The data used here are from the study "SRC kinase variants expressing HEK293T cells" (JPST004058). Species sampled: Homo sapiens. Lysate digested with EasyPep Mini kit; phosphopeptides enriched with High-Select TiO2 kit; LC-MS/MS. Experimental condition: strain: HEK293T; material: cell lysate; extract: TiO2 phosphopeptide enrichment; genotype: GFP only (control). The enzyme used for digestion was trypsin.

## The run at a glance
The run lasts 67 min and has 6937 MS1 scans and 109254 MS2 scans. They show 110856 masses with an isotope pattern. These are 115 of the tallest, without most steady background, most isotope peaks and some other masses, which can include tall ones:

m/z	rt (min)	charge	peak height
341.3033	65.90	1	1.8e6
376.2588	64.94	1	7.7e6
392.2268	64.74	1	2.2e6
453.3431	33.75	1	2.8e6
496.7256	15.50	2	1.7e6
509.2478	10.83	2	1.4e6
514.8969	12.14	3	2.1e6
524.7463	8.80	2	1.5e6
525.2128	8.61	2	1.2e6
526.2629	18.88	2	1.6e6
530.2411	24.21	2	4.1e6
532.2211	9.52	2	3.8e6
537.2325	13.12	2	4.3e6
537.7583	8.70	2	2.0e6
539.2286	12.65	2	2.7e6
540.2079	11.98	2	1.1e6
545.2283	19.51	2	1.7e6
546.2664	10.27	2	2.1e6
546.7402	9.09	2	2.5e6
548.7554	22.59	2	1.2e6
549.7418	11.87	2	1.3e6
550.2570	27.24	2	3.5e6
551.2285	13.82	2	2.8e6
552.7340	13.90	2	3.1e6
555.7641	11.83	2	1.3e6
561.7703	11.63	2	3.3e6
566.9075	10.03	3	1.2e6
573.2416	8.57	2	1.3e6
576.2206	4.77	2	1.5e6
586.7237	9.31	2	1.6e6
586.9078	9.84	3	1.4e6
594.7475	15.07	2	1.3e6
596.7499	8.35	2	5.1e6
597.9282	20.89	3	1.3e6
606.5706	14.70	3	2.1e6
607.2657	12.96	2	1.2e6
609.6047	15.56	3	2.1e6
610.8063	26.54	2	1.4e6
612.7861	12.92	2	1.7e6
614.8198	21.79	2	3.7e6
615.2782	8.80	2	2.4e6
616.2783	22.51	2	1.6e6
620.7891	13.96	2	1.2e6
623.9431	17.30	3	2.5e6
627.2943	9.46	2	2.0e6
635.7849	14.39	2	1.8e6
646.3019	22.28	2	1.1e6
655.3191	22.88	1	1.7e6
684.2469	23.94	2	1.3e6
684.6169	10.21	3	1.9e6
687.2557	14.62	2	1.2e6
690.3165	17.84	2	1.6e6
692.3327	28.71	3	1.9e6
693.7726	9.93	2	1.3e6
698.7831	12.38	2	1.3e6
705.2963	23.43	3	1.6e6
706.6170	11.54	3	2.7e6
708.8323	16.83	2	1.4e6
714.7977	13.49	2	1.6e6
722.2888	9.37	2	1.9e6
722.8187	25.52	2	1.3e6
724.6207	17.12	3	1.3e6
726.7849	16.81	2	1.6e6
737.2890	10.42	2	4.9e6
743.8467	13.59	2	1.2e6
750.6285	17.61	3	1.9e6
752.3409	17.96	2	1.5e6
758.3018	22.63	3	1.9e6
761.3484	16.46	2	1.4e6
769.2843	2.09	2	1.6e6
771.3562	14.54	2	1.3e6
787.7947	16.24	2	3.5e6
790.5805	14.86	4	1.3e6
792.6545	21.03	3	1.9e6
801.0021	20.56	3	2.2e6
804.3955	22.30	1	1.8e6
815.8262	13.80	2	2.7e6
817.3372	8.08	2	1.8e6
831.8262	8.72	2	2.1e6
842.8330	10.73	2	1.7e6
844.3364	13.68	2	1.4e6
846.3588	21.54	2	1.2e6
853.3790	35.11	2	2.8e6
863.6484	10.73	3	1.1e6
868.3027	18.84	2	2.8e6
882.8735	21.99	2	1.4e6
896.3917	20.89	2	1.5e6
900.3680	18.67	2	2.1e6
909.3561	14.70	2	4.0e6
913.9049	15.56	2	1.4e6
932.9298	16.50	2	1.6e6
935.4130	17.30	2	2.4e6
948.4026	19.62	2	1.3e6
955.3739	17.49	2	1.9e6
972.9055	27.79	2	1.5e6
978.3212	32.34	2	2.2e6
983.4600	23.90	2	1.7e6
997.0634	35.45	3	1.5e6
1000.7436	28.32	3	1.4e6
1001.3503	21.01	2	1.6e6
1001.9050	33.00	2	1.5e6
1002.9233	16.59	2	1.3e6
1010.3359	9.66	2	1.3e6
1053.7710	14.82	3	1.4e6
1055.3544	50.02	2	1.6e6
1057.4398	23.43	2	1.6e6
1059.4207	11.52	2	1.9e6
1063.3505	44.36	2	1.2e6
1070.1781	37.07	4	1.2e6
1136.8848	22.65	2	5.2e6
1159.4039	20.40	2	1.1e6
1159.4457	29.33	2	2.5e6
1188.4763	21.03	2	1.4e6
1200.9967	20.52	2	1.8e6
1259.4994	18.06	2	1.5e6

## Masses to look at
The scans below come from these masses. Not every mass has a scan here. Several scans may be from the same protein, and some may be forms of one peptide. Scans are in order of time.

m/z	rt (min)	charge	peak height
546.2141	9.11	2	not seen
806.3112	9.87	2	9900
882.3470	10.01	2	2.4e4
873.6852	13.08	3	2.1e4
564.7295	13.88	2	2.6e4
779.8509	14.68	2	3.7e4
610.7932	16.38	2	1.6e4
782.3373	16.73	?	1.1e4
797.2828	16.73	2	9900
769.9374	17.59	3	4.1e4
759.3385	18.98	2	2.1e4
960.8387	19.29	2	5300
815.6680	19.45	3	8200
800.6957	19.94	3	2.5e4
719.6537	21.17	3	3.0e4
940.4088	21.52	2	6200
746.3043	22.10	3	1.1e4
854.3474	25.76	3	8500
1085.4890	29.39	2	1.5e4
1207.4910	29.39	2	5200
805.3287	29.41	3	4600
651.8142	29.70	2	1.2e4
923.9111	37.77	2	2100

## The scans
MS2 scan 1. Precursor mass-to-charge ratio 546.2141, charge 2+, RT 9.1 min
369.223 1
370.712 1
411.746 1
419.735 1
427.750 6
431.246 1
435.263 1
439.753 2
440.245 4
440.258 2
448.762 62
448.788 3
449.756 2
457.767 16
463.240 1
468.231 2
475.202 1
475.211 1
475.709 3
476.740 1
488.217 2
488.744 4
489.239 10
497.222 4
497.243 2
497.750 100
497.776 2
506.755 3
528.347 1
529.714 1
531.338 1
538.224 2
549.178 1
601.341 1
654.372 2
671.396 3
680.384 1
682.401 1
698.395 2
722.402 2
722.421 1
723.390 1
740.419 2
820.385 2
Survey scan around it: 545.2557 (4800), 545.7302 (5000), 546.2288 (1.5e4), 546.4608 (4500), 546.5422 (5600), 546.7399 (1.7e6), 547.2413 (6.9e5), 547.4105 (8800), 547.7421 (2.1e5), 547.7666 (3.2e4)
Peak identities: [(497.222, "precursor-H3PO4++"), (369.223, "y3")]
ID: HDS[Phospho]DTSPPR
Est. probability: 35%
Alternative assignments: HDSDTS[Phospho]PPR (20%)
Too few site-determining ions to place the modification firmly.

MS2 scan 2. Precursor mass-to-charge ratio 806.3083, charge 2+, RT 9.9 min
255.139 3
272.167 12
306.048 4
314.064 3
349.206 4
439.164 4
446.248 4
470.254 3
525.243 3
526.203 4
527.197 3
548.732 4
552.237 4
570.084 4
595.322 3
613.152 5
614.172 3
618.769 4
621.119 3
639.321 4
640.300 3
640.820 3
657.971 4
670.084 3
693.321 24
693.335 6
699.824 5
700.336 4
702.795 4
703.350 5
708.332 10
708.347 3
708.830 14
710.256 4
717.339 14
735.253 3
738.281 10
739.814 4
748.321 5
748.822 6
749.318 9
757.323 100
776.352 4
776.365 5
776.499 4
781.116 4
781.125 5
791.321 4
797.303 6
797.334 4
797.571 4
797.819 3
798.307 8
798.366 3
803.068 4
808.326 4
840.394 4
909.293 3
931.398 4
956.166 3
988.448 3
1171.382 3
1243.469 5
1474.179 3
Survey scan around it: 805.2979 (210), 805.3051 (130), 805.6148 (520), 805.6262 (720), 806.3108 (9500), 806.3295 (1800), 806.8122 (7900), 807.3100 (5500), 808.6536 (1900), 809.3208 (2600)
Peak identities: [(757.323, "precursor-H3PO4++"), (693.321, "b5"), (738.281, "y6"), (797.303, "precursor-H2O++"), (776.365, "b6-H3PO4"), (526.203, "y4"), (640.300, "y6-H3PO4"), (1171.382, "y9")]
ID: HFRHDT[Phospho]PDSS[Phospho]PR
Est. probability: 90%
Alternative assignments: HFRHDT[Phospho]PDS[Phospho]SPR (5%)
Too few site-determining ions to place the modification firmly.

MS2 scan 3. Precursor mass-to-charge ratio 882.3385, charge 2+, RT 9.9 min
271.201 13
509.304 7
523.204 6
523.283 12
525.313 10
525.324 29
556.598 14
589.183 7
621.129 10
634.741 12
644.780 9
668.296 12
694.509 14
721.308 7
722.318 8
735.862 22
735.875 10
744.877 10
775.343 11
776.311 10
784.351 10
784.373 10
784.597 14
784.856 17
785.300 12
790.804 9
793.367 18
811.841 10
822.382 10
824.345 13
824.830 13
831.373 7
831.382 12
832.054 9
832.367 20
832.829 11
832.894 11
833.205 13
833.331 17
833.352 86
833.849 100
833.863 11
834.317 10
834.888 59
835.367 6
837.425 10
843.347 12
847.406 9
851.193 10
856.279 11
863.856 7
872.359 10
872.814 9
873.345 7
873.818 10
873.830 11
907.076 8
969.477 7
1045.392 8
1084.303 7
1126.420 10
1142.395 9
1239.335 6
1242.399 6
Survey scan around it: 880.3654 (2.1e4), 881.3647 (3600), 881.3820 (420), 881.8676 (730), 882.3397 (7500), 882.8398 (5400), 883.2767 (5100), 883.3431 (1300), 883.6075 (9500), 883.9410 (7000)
Peak identities: [(833.849, "precursor-H3PO4++ isotope"), (833.352, "precursor-H3PO4++"), (525.324, "y4"), (793.367, "b7-H3PO4"), (873.818, "precursor-NH3++"), (776.311, "b6"), (873.345, "y6"), (1239.335, "b9"), (1242.399, "y9")]
ID: IRHDSS[Phospho]DT[Phospho]S[Phospho]PPRR
Est. probability: 10%
Alternative assignments: IRHDS[Phospho]S[Phospho]DTS[Phospho]PPRR (10%); IRHDS[Phospho]SDT[Phospho]S[Phospho]PPRR (5%)
Too few site-determining ions to place the modification firmly.

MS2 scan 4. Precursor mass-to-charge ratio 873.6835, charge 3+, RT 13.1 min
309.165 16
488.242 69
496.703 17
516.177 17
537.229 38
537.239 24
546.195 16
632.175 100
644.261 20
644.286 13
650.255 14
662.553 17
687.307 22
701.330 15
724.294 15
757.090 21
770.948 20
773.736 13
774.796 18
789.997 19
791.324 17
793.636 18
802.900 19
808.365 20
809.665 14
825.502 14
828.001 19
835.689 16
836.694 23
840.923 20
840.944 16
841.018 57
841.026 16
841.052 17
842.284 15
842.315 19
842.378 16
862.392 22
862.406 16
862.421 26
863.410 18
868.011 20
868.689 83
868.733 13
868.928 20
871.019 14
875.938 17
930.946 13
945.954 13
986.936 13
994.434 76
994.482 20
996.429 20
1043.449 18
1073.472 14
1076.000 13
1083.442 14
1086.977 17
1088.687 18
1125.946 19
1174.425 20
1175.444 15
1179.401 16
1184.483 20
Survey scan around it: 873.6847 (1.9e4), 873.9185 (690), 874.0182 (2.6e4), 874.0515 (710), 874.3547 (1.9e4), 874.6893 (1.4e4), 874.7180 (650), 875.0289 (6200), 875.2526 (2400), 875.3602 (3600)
Peak identities: none
ID: not identified

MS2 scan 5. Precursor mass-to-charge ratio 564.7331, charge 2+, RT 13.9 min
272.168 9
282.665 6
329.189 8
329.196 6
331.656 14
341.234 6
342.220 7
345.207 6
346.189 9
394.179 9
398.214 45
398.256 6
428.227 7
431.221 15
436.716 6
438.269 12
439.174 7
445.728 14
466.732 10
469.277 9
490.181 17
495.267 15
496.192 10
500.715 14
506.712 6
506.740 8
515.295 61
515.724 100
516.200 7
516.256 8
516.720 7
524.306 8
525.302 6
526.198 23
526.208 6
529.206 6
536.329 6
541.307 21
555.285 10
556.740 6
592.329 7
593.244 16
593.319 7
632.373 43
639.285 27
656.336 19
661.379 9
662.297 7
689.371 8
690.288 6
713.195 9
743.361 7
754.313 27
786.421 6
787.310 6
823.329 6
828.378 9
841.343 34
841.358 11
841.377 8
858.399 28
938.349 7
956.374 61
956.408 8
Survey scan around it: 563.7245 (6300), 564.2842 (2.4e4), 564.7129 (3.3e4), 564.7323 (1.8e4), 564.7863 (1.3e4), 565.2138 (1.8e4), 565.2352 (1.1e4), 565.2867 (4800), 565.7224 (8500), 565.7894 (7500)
Peak identities: [(956.374, "y8"), (841.343, "y7"), (858.399, "y8-H3PO4"), (639.285, "y5"), (754.313, "y6"), (526.198, "y4"), (541.307, "y5-H3PO4"), (656.336, "y6-H3PO4"), (490.181, "b5"), (272.168, "y2"), (938.349, "y8-H2O"), (439.174, "y3"), (662.297, "a7"), (428.227, "y4-H3PO4"), (743.361, "y7-H3PO4"), (690.288, "b7"), (529.206, "y9++"), (823.329, "y7-H2O")]
ID: ATDSDLSS[Phospho]PR
Est. probability: 90%
Alternative assignments: ATDSDLS[Phospho]SPR (5%)
Too few site-determining ions to place the modification firmly.

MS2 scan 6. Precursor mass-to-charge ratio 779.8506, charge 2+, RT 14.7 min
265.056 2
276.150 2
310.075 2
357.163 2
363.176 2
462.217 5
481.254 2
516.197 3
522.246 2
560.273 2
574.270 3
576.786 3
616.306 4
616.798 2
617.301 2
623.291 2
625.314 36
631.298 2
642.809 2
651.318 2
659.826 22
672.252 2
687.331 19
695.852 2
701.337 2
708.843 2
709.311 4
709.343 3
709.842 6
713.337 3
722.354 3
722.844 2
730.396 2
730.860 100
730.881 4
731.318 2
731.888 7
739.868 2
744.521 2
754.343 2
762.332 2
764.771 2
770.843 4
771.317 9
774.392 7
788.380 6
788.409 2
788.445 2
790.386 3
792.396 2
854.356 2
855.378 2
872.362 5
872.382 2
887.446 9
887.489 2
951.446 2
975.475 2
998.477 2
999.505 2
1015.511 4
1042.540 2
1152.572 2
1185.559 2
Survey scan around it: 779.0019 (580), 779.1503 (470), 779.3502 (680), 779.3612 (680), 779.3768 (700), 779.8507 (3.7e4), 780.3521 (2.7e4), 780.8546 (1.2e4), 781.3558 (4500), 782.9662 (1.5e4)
Peak identities: [(730.860, "precursor-H3PO4++"), (625.314, "y11++"), (659.826, "y12-H3PO4++"), (687.331, "y6"), (887.446, "y8"), (771.317, "b7"), (774.392, "b8-H3PO4"), (788.380, "y7"), (462.217, "y4"), (872.362, "b8"), (1015.511, "y9"), (616.306, "y11-H2O++"), (770.843, "precursor-H2O++"), (576.786, "y10++"), (574.270, "b6-H3PO4"), (672.252, "b6"), (854.356, "b8-H2O"), (363.176, "PHQ internal"), (999.505, "b10-H3PO4"), (1185.559, "b12-H3PO4"), (617.301, "y11-NH3++ isotope"), (998.477, "y9-NH3"), (265.056, "S[Phospho]P internal"), (310.075, "b3"), (1152.572, "y10"), (616.798, "y11-NH3++")]
ID: AAS[Phospho]PHQVTPQADEK
Est. probability: 99%

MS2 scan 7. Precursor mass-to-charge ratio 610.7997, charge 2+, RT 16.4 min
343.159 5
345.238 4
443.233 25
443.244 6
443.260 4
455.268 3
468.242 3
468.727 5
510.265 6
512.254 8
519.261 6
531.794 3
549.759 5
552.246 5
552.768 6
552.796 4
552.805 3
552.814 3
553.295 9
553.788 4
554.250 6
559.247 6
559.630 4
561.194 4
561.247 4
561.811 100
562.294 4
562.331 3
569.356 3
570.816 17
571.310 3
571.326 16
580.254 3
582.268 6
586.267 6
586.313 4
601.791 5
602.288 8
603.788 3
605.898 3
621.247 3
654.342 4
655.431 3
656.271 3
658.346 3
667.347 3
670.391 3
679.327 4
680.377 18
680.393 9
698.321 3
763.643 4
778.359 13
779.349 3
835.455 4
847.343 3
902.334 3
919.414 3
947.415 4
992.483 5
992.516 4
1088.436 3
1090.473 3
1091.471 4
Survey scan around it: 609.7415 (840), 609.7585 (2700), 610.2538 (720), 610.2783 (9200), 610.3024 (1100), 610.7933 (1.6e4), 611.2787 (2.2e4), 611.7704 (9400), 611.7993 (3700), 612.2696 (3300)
Peak identities: [(561.811, "precursor-H3PO4++"), (443.233, "y5"), (680.377, "b8-H3PO4"), (778.359, "b8"), (602.288, "precursor-NH3++"), (512.254, "y6-H3PO4"), (554.250, "y12++"), (468.727, "y9++"), (601.791, "precursor-H2O++"), (919.414, "y9-NH3"), (1090.473, "y12-NH3"), (455.268, "b6")]
ID: LGGGGLRS[Phospho]PGGGR
Est. probability: 90%

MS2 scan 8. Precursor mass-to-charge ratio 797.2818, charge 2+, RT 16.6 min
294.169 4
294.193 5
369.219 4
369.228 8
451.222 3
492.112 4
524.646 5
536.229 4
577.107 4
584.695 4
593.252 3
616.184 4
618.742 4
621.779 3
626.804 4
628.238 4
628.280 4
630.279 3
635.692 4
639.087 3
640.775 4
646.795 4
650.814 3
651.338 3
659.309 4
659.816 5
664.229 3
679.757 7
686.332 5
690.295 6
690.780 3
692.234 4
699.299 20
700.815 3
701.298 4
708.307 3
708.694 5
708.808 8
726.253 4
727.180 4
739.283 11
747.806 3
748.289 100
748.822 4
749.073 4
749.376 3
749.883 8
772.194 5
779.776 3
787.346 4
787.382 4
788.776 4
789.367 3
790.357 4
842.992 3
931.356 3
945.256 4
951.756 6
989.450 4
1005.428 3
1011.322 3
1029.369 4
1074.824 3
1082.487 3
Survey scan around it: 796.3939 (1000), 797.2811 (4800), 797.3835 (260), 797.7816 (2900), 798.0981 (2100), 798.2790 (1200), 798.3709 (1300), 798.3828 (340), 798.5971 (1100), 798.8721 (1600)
Peak identities: [(748.289, "precursor-H3PO4++"), (369.228, "y3"), (679.757, "y11-H3PO4++"), (788.776, "precursor-NH3++"), (294.169, "b2"), (945.256, "b7"), (536.229, "y4")]
ID: HRSS[Phospho]DS[Phospho]DLS[Phospho]PPR
Est. probability: 10%
Alternative assignments: HRS[Phospho]SDS[Phospho]DLS[Phospho]PPR (10%); HRS[Phospho]S[Phospho]DSDLS[Phospho]PPR (10%)
Too few site-determining ions to place the modification firmly.

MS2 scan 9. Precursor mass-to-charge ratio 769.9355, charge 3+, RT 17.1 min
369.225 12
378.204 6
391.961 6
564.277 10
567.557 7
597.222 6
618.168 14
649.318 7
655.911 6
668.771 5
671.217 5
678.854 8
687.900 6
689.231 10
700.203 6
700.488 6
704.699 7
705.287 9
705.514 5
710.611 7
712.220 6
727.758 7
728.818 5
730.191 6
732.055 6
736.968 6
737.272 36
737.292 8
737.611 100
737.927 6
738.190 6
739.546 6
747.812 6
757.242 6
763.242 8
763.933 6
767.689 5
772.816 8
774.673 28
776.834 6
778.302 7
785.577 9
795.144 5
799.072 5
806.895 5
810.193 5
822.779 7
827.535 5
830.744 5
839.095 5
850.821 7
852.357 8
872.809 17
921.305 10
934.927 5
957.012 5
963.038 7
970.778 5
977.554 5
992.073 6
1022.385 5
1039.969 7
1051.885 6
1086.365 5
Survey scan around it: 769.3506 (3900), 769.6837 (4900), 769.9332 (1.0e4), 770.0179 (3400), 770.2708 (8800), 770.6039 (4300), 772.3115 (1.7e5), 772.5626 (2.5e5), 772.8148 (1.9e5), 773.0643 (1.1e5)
Peak identities: none
ID: no peptide assigned

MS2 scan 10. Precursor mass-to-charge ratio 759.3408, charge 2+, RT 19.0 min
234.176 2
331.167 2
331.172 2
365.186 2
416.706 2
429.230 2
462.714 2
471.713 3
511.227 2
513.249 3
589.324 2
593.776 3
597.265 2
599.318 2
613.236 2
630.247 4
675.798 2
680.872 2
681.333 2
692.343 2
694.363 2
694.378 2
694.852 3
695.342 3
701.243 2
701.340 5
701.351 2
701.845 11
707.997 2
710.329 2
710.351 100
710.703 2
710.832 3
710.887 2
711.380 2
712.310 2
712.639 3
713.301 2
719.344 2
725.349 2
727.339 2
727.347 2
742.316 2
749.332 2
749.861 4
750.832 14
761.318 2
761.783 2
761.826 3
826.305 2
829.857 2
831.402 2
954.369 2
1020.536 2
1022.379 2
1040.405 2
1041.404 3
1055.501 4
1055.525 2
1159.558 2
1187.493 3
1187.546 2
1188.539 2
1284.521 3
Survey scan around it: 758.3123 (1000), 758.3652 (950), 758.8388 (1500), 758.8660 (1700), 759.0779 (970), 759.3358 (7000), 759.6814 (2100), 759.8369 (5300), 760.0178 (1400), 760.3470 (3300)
Peak identities: [(710.351, "precursor-H3PO4++"), (750.832, "precursor-NH3++"), (1055.501, "b10-H3PO4"), (593.776, "b11-H3PO4++"), (1284.521, "b11"), (471.713, "b9-H3PO4++"), (1187.493, "y10"), (1040.405, "b9"), (331.172, "b3"), (1022.379, "b9-H2O"), (727.339, "b7-H3PO4"), (365.186, "y3")]
ID: SRSPS[Phospho]TESQLMSK
Est. probability: 40%
Alternative assignments: SRSPSTES[Phospho]QLMSK (25%); SRSPST[Phospho]ESQLMSK (20%)
Too few site-determining ions to place the modification firmly.

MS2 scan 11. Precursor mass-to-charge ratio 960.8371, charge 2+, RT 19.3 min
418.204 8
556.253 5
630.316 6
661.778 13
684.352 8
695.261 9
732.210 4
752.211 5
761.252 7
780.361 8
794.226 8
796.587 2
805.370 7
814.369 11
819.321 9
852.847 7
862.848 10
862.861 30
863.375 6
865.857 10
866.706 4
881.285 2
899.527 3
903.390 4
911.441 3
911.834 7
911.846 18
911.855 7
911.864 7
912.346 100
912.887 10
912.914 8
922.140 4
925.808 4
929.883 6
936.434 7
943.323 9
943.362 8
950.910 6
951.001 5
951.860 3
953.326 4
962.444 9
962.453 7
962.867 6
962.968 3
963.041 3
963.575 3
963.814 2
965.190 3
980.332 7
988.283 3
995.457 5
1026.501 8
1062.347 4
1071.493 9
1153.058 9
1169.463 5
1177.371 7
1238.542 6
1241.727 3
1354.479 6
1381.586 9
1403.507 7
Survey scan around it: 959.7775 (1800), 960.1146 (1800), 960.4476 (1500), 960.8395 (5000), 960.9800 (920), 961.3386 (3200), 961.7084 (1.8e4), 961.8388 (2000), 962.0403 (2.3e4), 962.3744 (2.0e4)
Peak identities: [(911.846, "precursor-H3PO4++"), (1071.493, "y9-H3PO4"), (418.204, "b4"), (943.362, "y7"), (1169.463, "y9"), (752.211, "b6")]
ID: ASKMS[Phospho]S[Phospho]PET[Phospho]DEEIEK
Est. probability: 30%
Alternative assignments: AS[Phospho]KMSS[Phospho]PET[Phospho]DEEIEK (10%)
Too few site-determining ions to place the modification firmly.

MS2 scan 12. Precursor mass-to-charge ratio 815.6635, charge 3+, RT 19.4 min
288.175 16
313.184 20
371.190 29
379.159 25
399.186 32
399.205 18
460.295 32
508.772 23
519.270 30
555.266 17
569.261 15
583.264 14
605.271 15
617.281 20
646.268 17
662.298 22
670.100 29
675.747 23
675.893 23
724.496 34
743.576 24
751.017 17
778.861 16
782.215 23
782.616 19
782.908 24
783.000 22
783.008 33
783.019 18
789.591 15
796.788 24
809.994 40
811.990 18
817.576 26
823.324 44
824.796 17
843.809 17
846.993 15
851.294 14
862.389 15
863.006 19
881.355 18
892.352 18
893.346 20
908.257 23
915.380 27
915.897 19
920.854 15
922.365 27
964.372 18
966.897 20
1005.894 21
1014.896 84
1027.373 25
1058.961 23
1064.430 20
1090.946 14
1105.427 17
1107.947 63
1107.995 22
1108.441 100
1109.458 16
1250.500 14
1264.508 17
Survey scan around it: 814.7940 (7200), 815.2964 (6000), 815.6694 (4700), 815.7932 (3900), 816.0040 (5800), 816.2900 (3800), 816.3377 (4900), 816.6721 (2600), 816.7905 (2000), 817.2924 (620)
Peak identities: [(1108.441, "y20++ isotope"), (1014.896, "y18++"), (1107.947, "y20++"), (809.994, "precursor-NH3+++"), (399.186, "b4-H2O"), (915.380, "y17-H3PO4++"), (1058.961, "y20-H3PO4++"), (783.000, "precursor-H3PO4+++"), (662.298, "b7"), (1005.894, "y18-H2O++"), (1064.430, "y19++"), (964.372, "y17++"), (892.352, "y15++"), (920.854, "y16++")]
ID: TESVTSGPMSPEGS[Phospho]PS[Phospho]KS[Phospho]PSKK
Est. probability: 20%
Alternative assignments: TESVTSGPMS[Phospho]PEGS[Phospho]PSKS[Phospho]PSKK (15%); TESVTSGPMSPEGS[Phospho]PSKS[Phospho]PS[Phospho]KK (10%); TESVTSGPMSPEGSPS[Phospho]KS[Phospho]PS[Phospho]KK (10%)
Too few site-determining ions to place the modification firmly.

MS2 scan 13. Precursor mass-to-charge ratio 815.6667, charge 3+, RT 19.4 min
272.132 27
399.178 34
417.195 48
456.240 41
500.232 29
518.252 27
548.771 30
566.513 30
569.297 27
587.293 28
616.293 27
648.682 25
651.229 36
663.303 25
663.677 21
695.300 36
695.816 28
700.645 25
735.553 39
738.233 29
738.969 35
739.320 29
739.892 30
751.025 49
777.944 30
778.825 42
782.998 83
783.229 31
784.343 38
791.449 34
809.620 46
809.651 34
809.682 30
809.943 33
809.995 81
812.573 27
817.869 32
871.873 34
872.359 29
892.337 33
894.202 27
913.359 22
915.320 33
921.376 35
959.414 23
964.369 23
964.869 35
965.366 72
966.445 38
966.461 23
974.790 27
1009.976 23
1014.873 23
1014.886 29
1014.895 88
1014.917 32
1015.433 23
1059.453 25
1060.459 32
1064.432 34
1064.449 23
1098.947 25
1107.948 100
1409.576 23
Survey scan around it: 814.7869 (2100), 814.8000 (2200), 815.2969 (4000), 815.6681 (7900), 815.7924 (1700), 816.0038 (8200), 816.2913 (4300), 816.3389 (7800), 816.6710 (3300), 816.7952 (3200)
Peak identities: [(1107.948, "y20++"), (1014.895, "y18++"), (782.998, "precursor-H3PO4+++"), (809.995, "precursor-NH3+++"), (965.366, "y17++ 2nd isotope"), (417.195, "b4"), (738.969, "y20+++"), (921.376, "y7"), (964.869, "y17++ isotope"), (1064.432, "y19++"), (871.873, "y16-H3PO4++"), (809.651, "precursor-H2O+++"), (892.337, "y15++"), (500.232, "b5-H2O"), (518.252, "b5"), (1098.947, "y20-H2O++"), (959.414, "b10-H2O"), (964.369, "y17++"), (1015.433, "y19-H3PO4++")]
ID: TESVTSGPMSPEGS[Phospho]PSKS[Phospho]PS[Phospho]KK
Est. probability: 20%
Alternative assignments: TESVTSGPMSPEGS[Phospho]PS[Phospho]KS[Phospho]PSKK (20%); TESVTSGPMS[Phospho]PEGS[Phospho]PSKS[Phospho]PSKK (15%); TESVTSGPMSPEGSPS[Phospho]KS[Phospho]PS[Phospho]KK (5%)
Too few site-determining ions to place the modification firmly.

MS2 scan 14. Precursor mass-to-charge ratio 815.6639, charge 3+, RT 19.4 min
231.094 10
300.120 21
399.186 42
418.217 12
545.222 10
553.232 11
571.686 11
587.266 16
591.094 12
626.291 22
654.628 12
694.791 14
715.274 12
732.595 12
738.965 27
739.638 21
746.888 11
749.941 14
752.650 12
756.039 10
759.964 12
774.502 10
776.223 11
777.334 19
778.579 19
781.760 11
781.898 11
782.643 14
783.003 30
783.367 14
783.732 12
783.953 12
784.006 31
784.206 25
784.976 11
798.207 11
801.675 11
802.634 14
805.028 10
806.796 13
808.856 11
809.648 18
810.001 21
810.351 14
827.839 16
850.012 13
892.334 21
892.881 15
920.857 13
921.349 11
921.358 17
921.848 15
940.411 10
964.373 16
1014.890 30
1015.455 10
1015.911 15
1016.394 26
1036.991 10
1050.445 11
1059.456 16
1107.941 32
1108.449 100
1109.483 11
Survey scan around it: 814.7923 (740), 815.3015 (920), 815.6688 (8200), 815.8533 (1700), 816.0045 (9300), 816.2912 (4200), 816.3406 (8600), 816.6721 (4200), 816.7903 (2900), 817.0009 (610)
Peak identities: [(399.186, "b4-H2O"), (1107.941, "y20++"), (783.003, "precursor-H3PO4+++"), (1014.890, "y18++"), (738.965, "y20+++"), (626.291, "y5"), (810.001, "precursor-NH3+++"), (300.120, "b3-H2O"), (892.334, "y15++"), (809.648, "precursor-H2O+++"), (921.358, "y16++ isotope"), (964.373, "y17++"), (587.266, "b6-H2O"), (694.791, "y12++"), (920.857, "y16++"), (553.232, "y9++"), (231.094, "b2"), (1015.455, "y19-H3PO4++")]
ID: TESVTSGPMS[Phospho]PEGS[Phospho]PSKS[Phospho]PSKK
Est. probability: 50%
Alternative assignments: TESVTSGPMS[Phospho]PEGS[Phospho]PSKSPS[Phospho]KK (15%); TESVTSGPMS[Phospho]PEGSPS[Phospho]KS[Phospho]PSKK (10%)
Too few site-determining ions to place the modification firmly.

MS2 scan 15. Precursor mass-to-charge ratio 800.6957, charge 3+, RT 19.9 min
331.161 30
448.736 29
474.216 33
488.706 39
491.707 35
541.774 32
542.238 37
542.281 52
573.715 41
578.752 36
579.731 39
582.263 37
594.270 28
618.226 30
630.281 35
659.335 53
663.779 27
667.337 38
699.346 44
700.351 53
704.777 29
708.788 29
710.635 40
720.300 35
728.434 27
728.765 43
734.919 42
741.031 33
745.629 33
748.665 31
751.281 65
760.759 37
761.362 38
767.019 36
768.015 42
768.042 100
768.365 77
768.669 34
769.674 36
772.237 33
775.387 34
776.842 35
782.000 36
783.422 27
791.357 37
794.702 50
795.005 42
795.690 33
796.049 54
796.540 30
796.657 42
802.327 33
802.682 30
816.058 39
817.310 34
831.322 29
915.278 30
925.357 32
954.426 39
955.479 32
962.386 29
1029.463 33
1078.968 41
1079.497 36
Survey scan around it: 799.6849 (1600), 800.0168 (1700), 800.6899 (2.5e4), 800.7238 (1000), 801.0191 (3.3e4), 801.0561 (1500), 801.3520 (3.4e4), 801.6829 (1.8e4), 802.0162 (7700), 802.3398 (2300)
Peak identities: [(699.346, "y14-H3PO4++"), (795.005, "precursor-NH3+++"), (1078.968, "y21++"), (954.426, "y9"), (761.362, "b7"), (542.238, "y10++"), (776.842, "y15++"), (474.216, "b4"), (541.774, "y11-H3PO4++")]
ID: DKTESVTSGPMSPEGSPSKS[Phospho]PSK
Est. probability: 50%
Alternative assignments: DKTESVTSGPMSPEGSPS[Phospho]KSPSK (15%); DKTESVTSGPMSPEGS[Phospho]PSKSPSK (15%); DKTESVTSGPMSPEGSPSKSPS[Phospho]K (10%)
Too few site-determining ions to place the modification firmly.

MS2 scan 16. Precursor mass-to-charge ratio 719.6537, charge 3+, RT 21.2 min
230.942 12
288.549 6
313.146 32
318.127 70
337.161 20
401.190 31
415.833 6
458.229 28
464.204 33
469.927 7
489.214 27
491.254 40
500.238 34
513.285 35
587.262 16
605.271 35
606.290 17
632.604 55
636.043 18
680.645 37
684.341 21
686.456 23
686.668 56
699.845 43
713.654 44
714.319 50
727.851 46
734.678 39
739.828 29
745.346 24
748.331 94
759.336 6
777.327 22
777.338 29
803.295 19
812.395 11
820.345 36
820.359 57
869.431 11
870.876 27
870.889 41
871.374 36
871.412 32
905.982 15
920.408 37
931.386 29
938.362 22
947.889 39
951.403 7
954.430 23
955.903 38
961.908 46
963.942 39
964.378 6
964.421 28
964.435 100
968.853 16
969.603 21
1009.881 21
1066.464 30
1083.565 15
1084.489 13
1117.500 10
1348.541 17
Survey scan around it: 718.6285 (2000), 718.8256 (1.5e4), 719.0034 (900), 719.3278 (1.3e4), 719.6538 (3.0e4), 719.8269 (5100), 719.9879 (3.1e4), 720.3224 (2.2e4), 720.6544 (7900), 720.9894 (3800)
Peak identities: [(748.331, "y14++"), (318.127, "b3"), (820.359, "y16++"), (727.851, "y15-H3PO4++"), (713.654, "precursor-H2O+++"), (963.942, "y19++"), (920.408, "y18++"), (871.374, "y17++ isotope"), (605.271, "b6"), (500.238, "b5-H2O"), (871.412, "y18-H3PO4++"), (1066.464, "y10-NH3"), (739.828, "y14-NH3++"), (870.876, "y17++"), (954.430, "y9"), (587.262, "b6-H2O")]
ID: TESVTSGPMSPEGSPSKS[Phospho]PSK
Est. probability: 40%
Alternative assignments: TESVTSGPMSPEGS[Phospho]PSKSPSK (25%); TESVTSGPMSPEGSPS[Phospho]KSPSK (20%); TESVTSGPMSPEGSPSKSPS[Phospho]K (5%)
Too few site-determining ions to place the modification firmly.

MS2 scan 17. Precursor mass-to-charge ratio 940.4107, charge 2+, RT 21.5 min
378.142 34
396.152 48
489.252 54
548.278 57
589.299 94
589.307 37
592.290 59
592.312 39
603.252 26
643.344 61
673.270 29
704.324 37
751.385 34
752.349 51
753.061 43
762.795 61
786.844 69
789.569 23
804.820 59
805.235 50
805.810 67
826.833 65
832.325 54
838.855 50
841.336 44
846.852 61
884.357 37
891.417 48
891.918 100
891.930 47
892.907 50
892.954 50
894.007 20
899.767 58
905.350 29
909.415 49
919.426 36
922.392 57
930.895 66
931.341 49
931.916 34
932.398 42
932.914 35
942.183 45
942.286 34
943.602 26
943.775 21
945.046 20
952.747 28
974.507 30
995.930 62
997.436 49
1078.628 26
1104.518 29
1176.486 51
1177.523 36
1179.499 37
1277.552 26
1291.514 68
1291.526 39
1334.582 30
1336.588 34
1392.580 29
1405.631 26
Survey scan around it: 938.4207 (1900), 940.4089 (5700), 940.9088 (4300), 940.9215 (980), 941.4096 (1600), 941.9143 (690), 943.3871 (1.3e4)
Peak identities: [(891.918, "precursor-H3PO4++ isotope"), (589.299, "y5"), (1176.486, "b10"), (396.152, "b3"), (891.417, "precursor-H3PO4++"), (1291.526, "b11"), (704.324, "y6"), (378.142, "b3-H2O"), (931.916, "precursor-NH3++")]
ID: EEHSRLS[Phospho]GSLDEEVGR
Est. probability: 20%
Alternative assignments: EEHSRLSGS[Phospho]LDEEVGR (20%); PLS[Phospho]PAGSSQEAADTPDTR (20%); EEHS[Phospho]RLSGSLDEEVGR (20%)

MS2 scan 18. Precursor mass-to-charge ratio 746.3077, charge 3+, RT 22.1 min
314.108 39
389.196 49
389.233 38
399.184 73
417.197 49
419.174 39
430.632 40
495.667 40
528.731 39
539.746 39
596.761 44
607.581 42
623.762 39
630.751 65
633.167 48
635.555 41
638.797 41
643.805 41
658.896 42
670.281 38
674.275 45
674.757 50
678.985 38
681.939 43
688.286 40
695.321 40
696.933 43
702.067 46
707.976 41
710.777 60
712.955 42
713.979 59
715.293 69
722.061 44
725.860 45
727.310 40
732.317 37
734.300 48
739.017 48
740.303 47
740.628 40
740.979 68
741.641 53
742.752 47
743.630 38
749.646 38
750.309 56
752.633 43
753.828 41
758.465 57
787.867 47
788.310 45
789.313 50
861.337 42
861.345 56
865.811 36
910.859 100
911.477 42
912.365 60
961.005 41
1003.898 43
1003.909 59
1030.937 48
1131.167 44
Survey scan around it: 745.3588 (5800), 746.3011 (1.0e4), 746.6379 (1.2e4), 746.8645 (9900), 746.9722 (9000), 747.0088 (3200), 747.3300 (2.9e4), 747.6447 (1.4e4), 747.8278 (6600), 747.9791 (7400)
Peak identities: [(910.859, "y17++"), (399.184, "b4-H2O"), (630.751, "y11++"), (1003.909, "y19++"), (417.197, "b4"), (740.303, "precursor-H2O+++"), (788.310, "y14++"), (740.628, "precursor-NH3+++")]
ID: TESVTSGPMSPEGS[Phospho]PSKS[Phospho]PSK
Est. probability: 30%
Alternative assignments: TESVTSGPMSPEGSPS[Phospho]KS[Phospho]PSK (15%); TESVTSGPMSPEGS[Phospho]PS[Phospho]KSPSK (15%); TESVTSGPMSPEGSPSKS[Phospho]PS[Phospho]K (10%)
Too few site-determining ions to place the modification firmly.

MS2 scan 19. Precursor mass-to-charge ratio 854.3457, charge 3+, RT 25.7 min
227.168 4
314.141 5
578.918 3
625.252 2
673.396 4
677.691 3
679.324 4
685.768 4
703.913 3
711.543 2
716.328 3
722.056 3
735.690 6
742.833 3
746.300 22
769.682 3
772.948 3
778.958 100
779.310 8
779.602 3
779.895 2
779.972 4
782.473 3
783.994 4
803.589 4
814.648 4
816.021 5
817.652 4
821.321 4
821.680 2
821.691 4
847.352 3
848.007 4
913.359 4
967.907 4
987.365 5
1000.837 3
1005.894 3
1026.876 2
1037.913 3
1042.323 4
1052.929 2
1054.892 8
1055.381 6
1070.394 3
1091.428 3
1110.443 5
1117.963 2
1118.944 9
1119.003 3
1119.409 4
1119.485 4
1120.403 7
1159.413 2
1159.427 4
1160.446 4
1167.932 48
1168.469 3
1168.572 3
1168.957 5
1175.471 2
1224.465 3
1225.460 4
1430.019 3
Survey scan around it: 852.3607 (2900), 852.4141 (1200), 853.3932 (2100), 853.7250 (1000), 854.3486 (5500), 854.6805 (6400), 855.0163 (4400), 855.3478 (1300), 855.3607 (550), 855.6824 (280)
Peak identities: [(778.958, "y19+++"), (1167.932, "y19++"), (1118.944, "y19-H3PO4++"), (1054.892, "y17++"), (685.768, "y11++"), (821.691, "precursor-H3PO4+++"), (1119.409, "y18++"), (1168.469, "y9"), (1224.465, "y20++"), (1005.894, "y17-H3PO4++"), (1070.394, "y18-H3PO4++"), (1159.413, "y19-NH3++"), (1175.471, "y20-H3PO4++")]
ID: LLPEGEET[Phospho]LESDDEKDEHTS[Phospho]K
Est. probability: 30%
Alternative assignments: LLPEGEET[Phospho]LES[Phospho]DDEKDEHTSK (25%); LLPEGEETLES[Phospho]DDEKDEHTS[Phospho]K (15%); LLPEGEET[Phospho]LESDDEKDEHT[Phospho]SK (10%)
Too few site-determining ions to place the modification firmly.

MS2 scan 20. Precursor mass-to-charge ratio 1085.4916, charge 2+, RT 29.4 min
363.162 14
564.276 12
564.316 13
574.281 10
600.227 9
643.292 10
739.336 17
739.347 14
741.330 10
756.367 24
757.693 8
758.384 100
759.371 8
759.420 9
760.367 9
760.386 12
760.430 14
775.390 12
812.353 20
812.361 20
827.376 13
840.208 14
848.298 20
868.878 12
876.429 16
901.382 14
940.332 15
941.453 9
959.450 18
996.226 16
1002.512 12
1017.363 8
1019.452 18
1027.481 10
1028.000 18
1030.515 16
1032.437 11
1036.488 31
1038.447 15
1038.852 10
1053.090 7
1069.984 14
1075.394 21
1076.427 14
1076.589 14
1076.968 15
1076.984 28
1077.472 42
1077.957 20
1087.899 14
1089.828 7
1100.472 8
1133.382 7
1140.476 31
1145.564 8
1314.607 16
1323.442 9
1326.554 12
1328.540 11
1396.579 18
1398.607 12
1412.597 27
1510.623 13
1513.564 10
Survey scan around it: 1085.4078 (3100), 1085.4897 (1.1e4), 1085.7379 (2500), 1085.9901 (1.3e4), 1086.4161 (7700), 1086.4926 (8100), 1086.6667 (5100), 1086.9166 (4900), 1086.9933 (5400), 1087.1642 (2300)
Peak identities: [(758.384, "y6"), (1140.476, "y9"), (1036.488, "precursor-H3PO4++"), (1412.597, "b14"), (756.367, "b8-H2O"), (812.361, "y15++"), (959.450, "b10"), (1396.579, "y12"), (739.336, "y13-H2O++"), (1030.515, "b11"), (1314.607, "b14-H3PO4"), (1076.968, "precursor-NH3++"), (564.276, "y4"), (941.453, "b10-H2O")]
ID: LSMSQGAVANANST[Phospho]PPPYER
Est. probability: 40%
Alternative assignments: LSMSQGAVANANS[Phospho]TPPPYER (15%)
Too few site-determining ions to place the modification firmly.

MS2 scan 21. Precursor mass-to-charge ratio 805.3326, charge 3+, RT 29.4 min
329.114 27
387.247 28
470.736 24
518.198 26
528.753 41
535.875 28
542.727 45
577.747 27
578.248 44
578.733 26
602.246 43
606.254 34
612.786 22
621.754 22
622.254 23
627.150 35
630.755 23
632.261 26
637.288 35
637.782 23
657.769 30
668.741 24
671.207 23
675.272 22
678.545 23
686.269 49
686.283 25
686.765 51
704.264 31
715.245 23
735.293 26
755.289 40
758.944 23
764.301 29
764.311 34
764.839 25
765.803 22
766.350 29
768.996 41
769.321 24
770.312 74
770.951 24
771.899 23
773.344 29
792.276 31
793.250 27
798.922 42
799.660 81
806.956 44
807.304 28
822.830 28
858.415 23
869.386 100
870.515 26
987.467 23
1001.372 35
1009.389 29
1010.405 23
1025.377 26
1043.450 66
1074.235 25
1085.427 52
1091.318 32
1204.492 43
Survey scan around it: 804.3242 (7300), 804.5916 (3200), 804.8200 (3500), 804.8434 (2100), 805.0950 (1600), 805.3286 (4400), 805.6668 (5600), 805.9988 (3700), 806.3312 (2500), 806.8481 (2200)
Peak identities: [(869.386, "y7"), (799.660, "precursor-NH3+++"), (770.312, "y6"), (1043.450, "y9"), (1085.427, "y19++"), (686.765, "b12++ isotope"), (686.269, "b12++"), (602.246, "y10++"), (528.753, "b10-H3PO4++"), (606.254, "b11++"), (764.301, "b14-H2O++"), (1009.389, "b18++"), (822.830, "b15++"), (577.747, "b10++"), (622.254, "y11-H2O++ isotope"), (630.755, "y11++"), (621.754, "y11-H2O++")]
ID: LMGIKS[Phospho]EDEAGC[Carbamidomethyl]SSVDEESYK
Est. probability: 90%

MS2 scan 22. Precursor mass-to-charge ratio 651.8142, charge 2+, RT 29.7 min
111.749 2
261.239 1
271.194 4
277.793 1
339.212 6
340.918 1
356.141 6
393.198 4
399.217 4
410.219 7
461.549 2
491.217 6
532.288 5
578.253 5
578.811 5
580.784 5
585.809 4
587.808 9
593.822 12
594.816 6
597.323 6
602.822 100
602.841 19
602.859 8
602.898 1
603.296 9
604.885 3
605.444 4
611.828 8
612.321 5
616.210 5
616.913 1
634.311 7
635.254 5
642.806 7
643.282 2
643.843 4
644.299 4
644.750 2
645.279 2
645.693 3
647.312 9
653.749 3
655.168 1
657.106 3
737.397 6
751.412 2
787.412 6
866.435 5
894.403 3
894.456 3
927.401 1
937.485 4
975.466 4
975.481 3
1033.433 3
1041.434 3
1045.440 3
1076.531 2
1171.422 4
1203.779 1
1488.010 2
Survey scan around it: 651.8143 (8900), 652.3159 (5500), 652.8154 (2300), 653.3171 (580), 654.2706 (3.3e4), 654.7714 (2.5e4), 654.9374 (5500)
Peak identities: [(602.822, "precursor-H3PO4++"), (642.806, "precursor-H2O++"), (491.217, "b8++"), (339.212, "b3-H3PO4"), (737.397, "y6"), (866.435, "y7"), (635.254, "b5-H2O"), (894.403, "b7"), (1033.433, "y8")]
ID: RLS[Phospho]ESQLSFR
Est. probability: 99%

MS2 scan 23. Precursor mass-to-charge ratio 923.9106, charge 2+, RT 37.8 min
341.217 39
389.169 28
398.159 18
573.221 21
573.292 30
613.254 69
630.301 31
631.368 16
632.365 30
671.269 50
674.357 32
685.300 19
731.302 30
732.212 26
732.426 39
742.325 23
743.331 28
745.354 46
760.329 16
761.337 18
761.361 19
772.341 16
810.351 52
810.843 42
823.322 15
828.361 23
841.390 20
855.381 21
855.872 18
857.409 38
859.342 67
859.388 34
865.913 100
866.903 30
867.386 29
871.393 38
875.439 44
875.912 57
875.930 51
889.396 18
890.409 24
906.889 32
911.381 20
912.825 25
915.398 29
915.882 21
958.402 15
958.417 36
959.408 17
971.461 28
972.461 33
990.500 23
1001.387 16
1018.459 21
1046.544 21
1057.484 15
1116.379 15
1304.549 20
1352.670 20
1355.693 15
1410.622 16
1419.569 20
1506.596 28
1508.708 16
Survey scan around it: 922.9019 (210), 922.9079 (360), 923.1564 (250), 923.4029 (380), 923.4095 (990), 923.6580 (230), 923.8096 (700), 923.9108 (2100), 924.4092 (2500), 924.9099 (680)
Peak identities: [(859.342, "y7"), (810.351, "y14++"), (671.269, "y5"), (341.217, "b3"), (871.393, "b8-H2O"), (958.417, "y8"), (972.461, "b9-NH3 isotope"), (573.292, "y5-H3PO4"), (866.903, "y15++"), (915.398, "precursor-NH3++"), (971.461, "b9-NH3"), (1506.596, "y13"), (1046.544, "y10-H3PO4"), (1304.549, "y11"), (1419.569, "y12"), (685.300, "b6-H2O"), (761.361, "y7-H3PO4"), (889.396, "b8"), (772.341, "b7-H2O"), (1057.484, "y9")]
ID: NLLSDC[Carbamidomethyl]SVVSTS[Phospho]LEDK
Est. probability: 90%
Alternative assignments: NLLSDC[Carbamidomethyl]SVVS[Phospho]TSLEDK (5%)
Too few site-determining ions to place the modification firmly.

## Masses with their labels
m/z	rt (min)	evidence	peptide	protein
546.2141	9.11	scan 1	HDS[Phospho]DTSPPR (only a guess)	BUD13, if the peptide is right
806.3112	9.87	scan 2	HFRHDT[Phospho]PDSS[Phospho]PR (site uncertain)	BUD13
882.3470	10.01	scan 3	IRHDSS[Phospho]DT[Phospho]S[Phospho]PPRR (only a guess)	BUD13, if the peptide is right
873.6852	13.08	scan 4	unassigned	-
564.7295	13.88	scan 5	ATDSDLSS[Phospho]PR (site uncertain)	BUD13
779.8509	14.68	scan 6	AAS[Phospho]PHQVTPQADEK	NSD1
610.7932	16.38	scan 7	LGGGGLRS[Phospho]PGGGR	MEX3A
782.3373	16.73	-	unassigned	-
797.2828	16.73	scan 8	HRSS[Phospho]DS[Phospho]DLS[Phospho]PPR (only a guess)	BUD13, if the peptide is right
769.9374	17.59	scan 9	unassigned	-
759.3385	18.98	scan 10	SRSPS[Phospho]TESQLMSK (site uncertain)	ADD2
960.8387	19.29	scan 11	ASKMS[Phospho]S[Phospho]PET[Phospho]DEEIEK (only a guess)	ABRAXAS1, if the peptide is right
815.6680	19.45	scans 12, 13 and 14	TESVTSGPMS[Phospho]PEGS[Phospho]PSKS[Phospho]PSKK (only a guess)	ADD2, if the peptide is right
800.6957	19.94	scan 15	DKTESVTSGPMSPEGSPSKS[Phospho]PSK (site uncertain)	ADD2
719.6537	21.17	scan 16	TESVTSGPMSPEGSPSKS[Phospho]PSK (site uncertain)	ADD2
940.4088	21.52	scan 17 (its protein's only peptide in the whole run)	EEHSRLS[Phospho]GSLDEEVGR (only a guess)	EVPL, if the peptide is right (rests on one peptide)
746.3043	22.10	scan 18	TESVTSGPMSPEGS[Phospho]PSKS[Phospho]PSK (only a guess)	ADD2, if the peptide is right
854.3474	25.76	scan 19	LLPEGEET[Phospho]LESDDEKDEHTS[Phospho]K (only a guess)	C1orf52, if the peptide is right
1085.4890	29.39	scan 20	LSMSQGAVANANST[Phospho]PPPYER (only a guess)	RBM14, if the peptide is right
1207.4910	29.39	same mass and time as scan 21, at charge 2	LMGIKS[Phospho]EDEAGC[Carbamidomethyl]SSVDEESYK	RSRC2
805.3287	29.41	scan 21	LMGIKS[Phospho]EDEAGC[Carbamidomethyl]SSVDEESYK	RSRC2
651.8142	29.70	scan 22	RLS[Phospho]ESQLSFR	RBM14
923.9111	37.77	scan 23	NLLSDC[Carbamidomethyl]SVVSTS[Phospho]LEDK (site uncertain)	KIF20A

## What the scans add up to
- Scans 2 and 5: 2 peptides of BUD13 homolog (BUD13, Q9BRD0). These scans cover residues 118-129 and 351-360 of its 619 residues. Scans 1, 3 and 8 may belong here too.
- Scans 10, 15 and 16: 3 peptides of Beta-adducin (ADD2, P35612). These scans cover residues 528-540 and 682-704 of its 726 residues. Scans 12, 13, 14 and 18 may belong here too.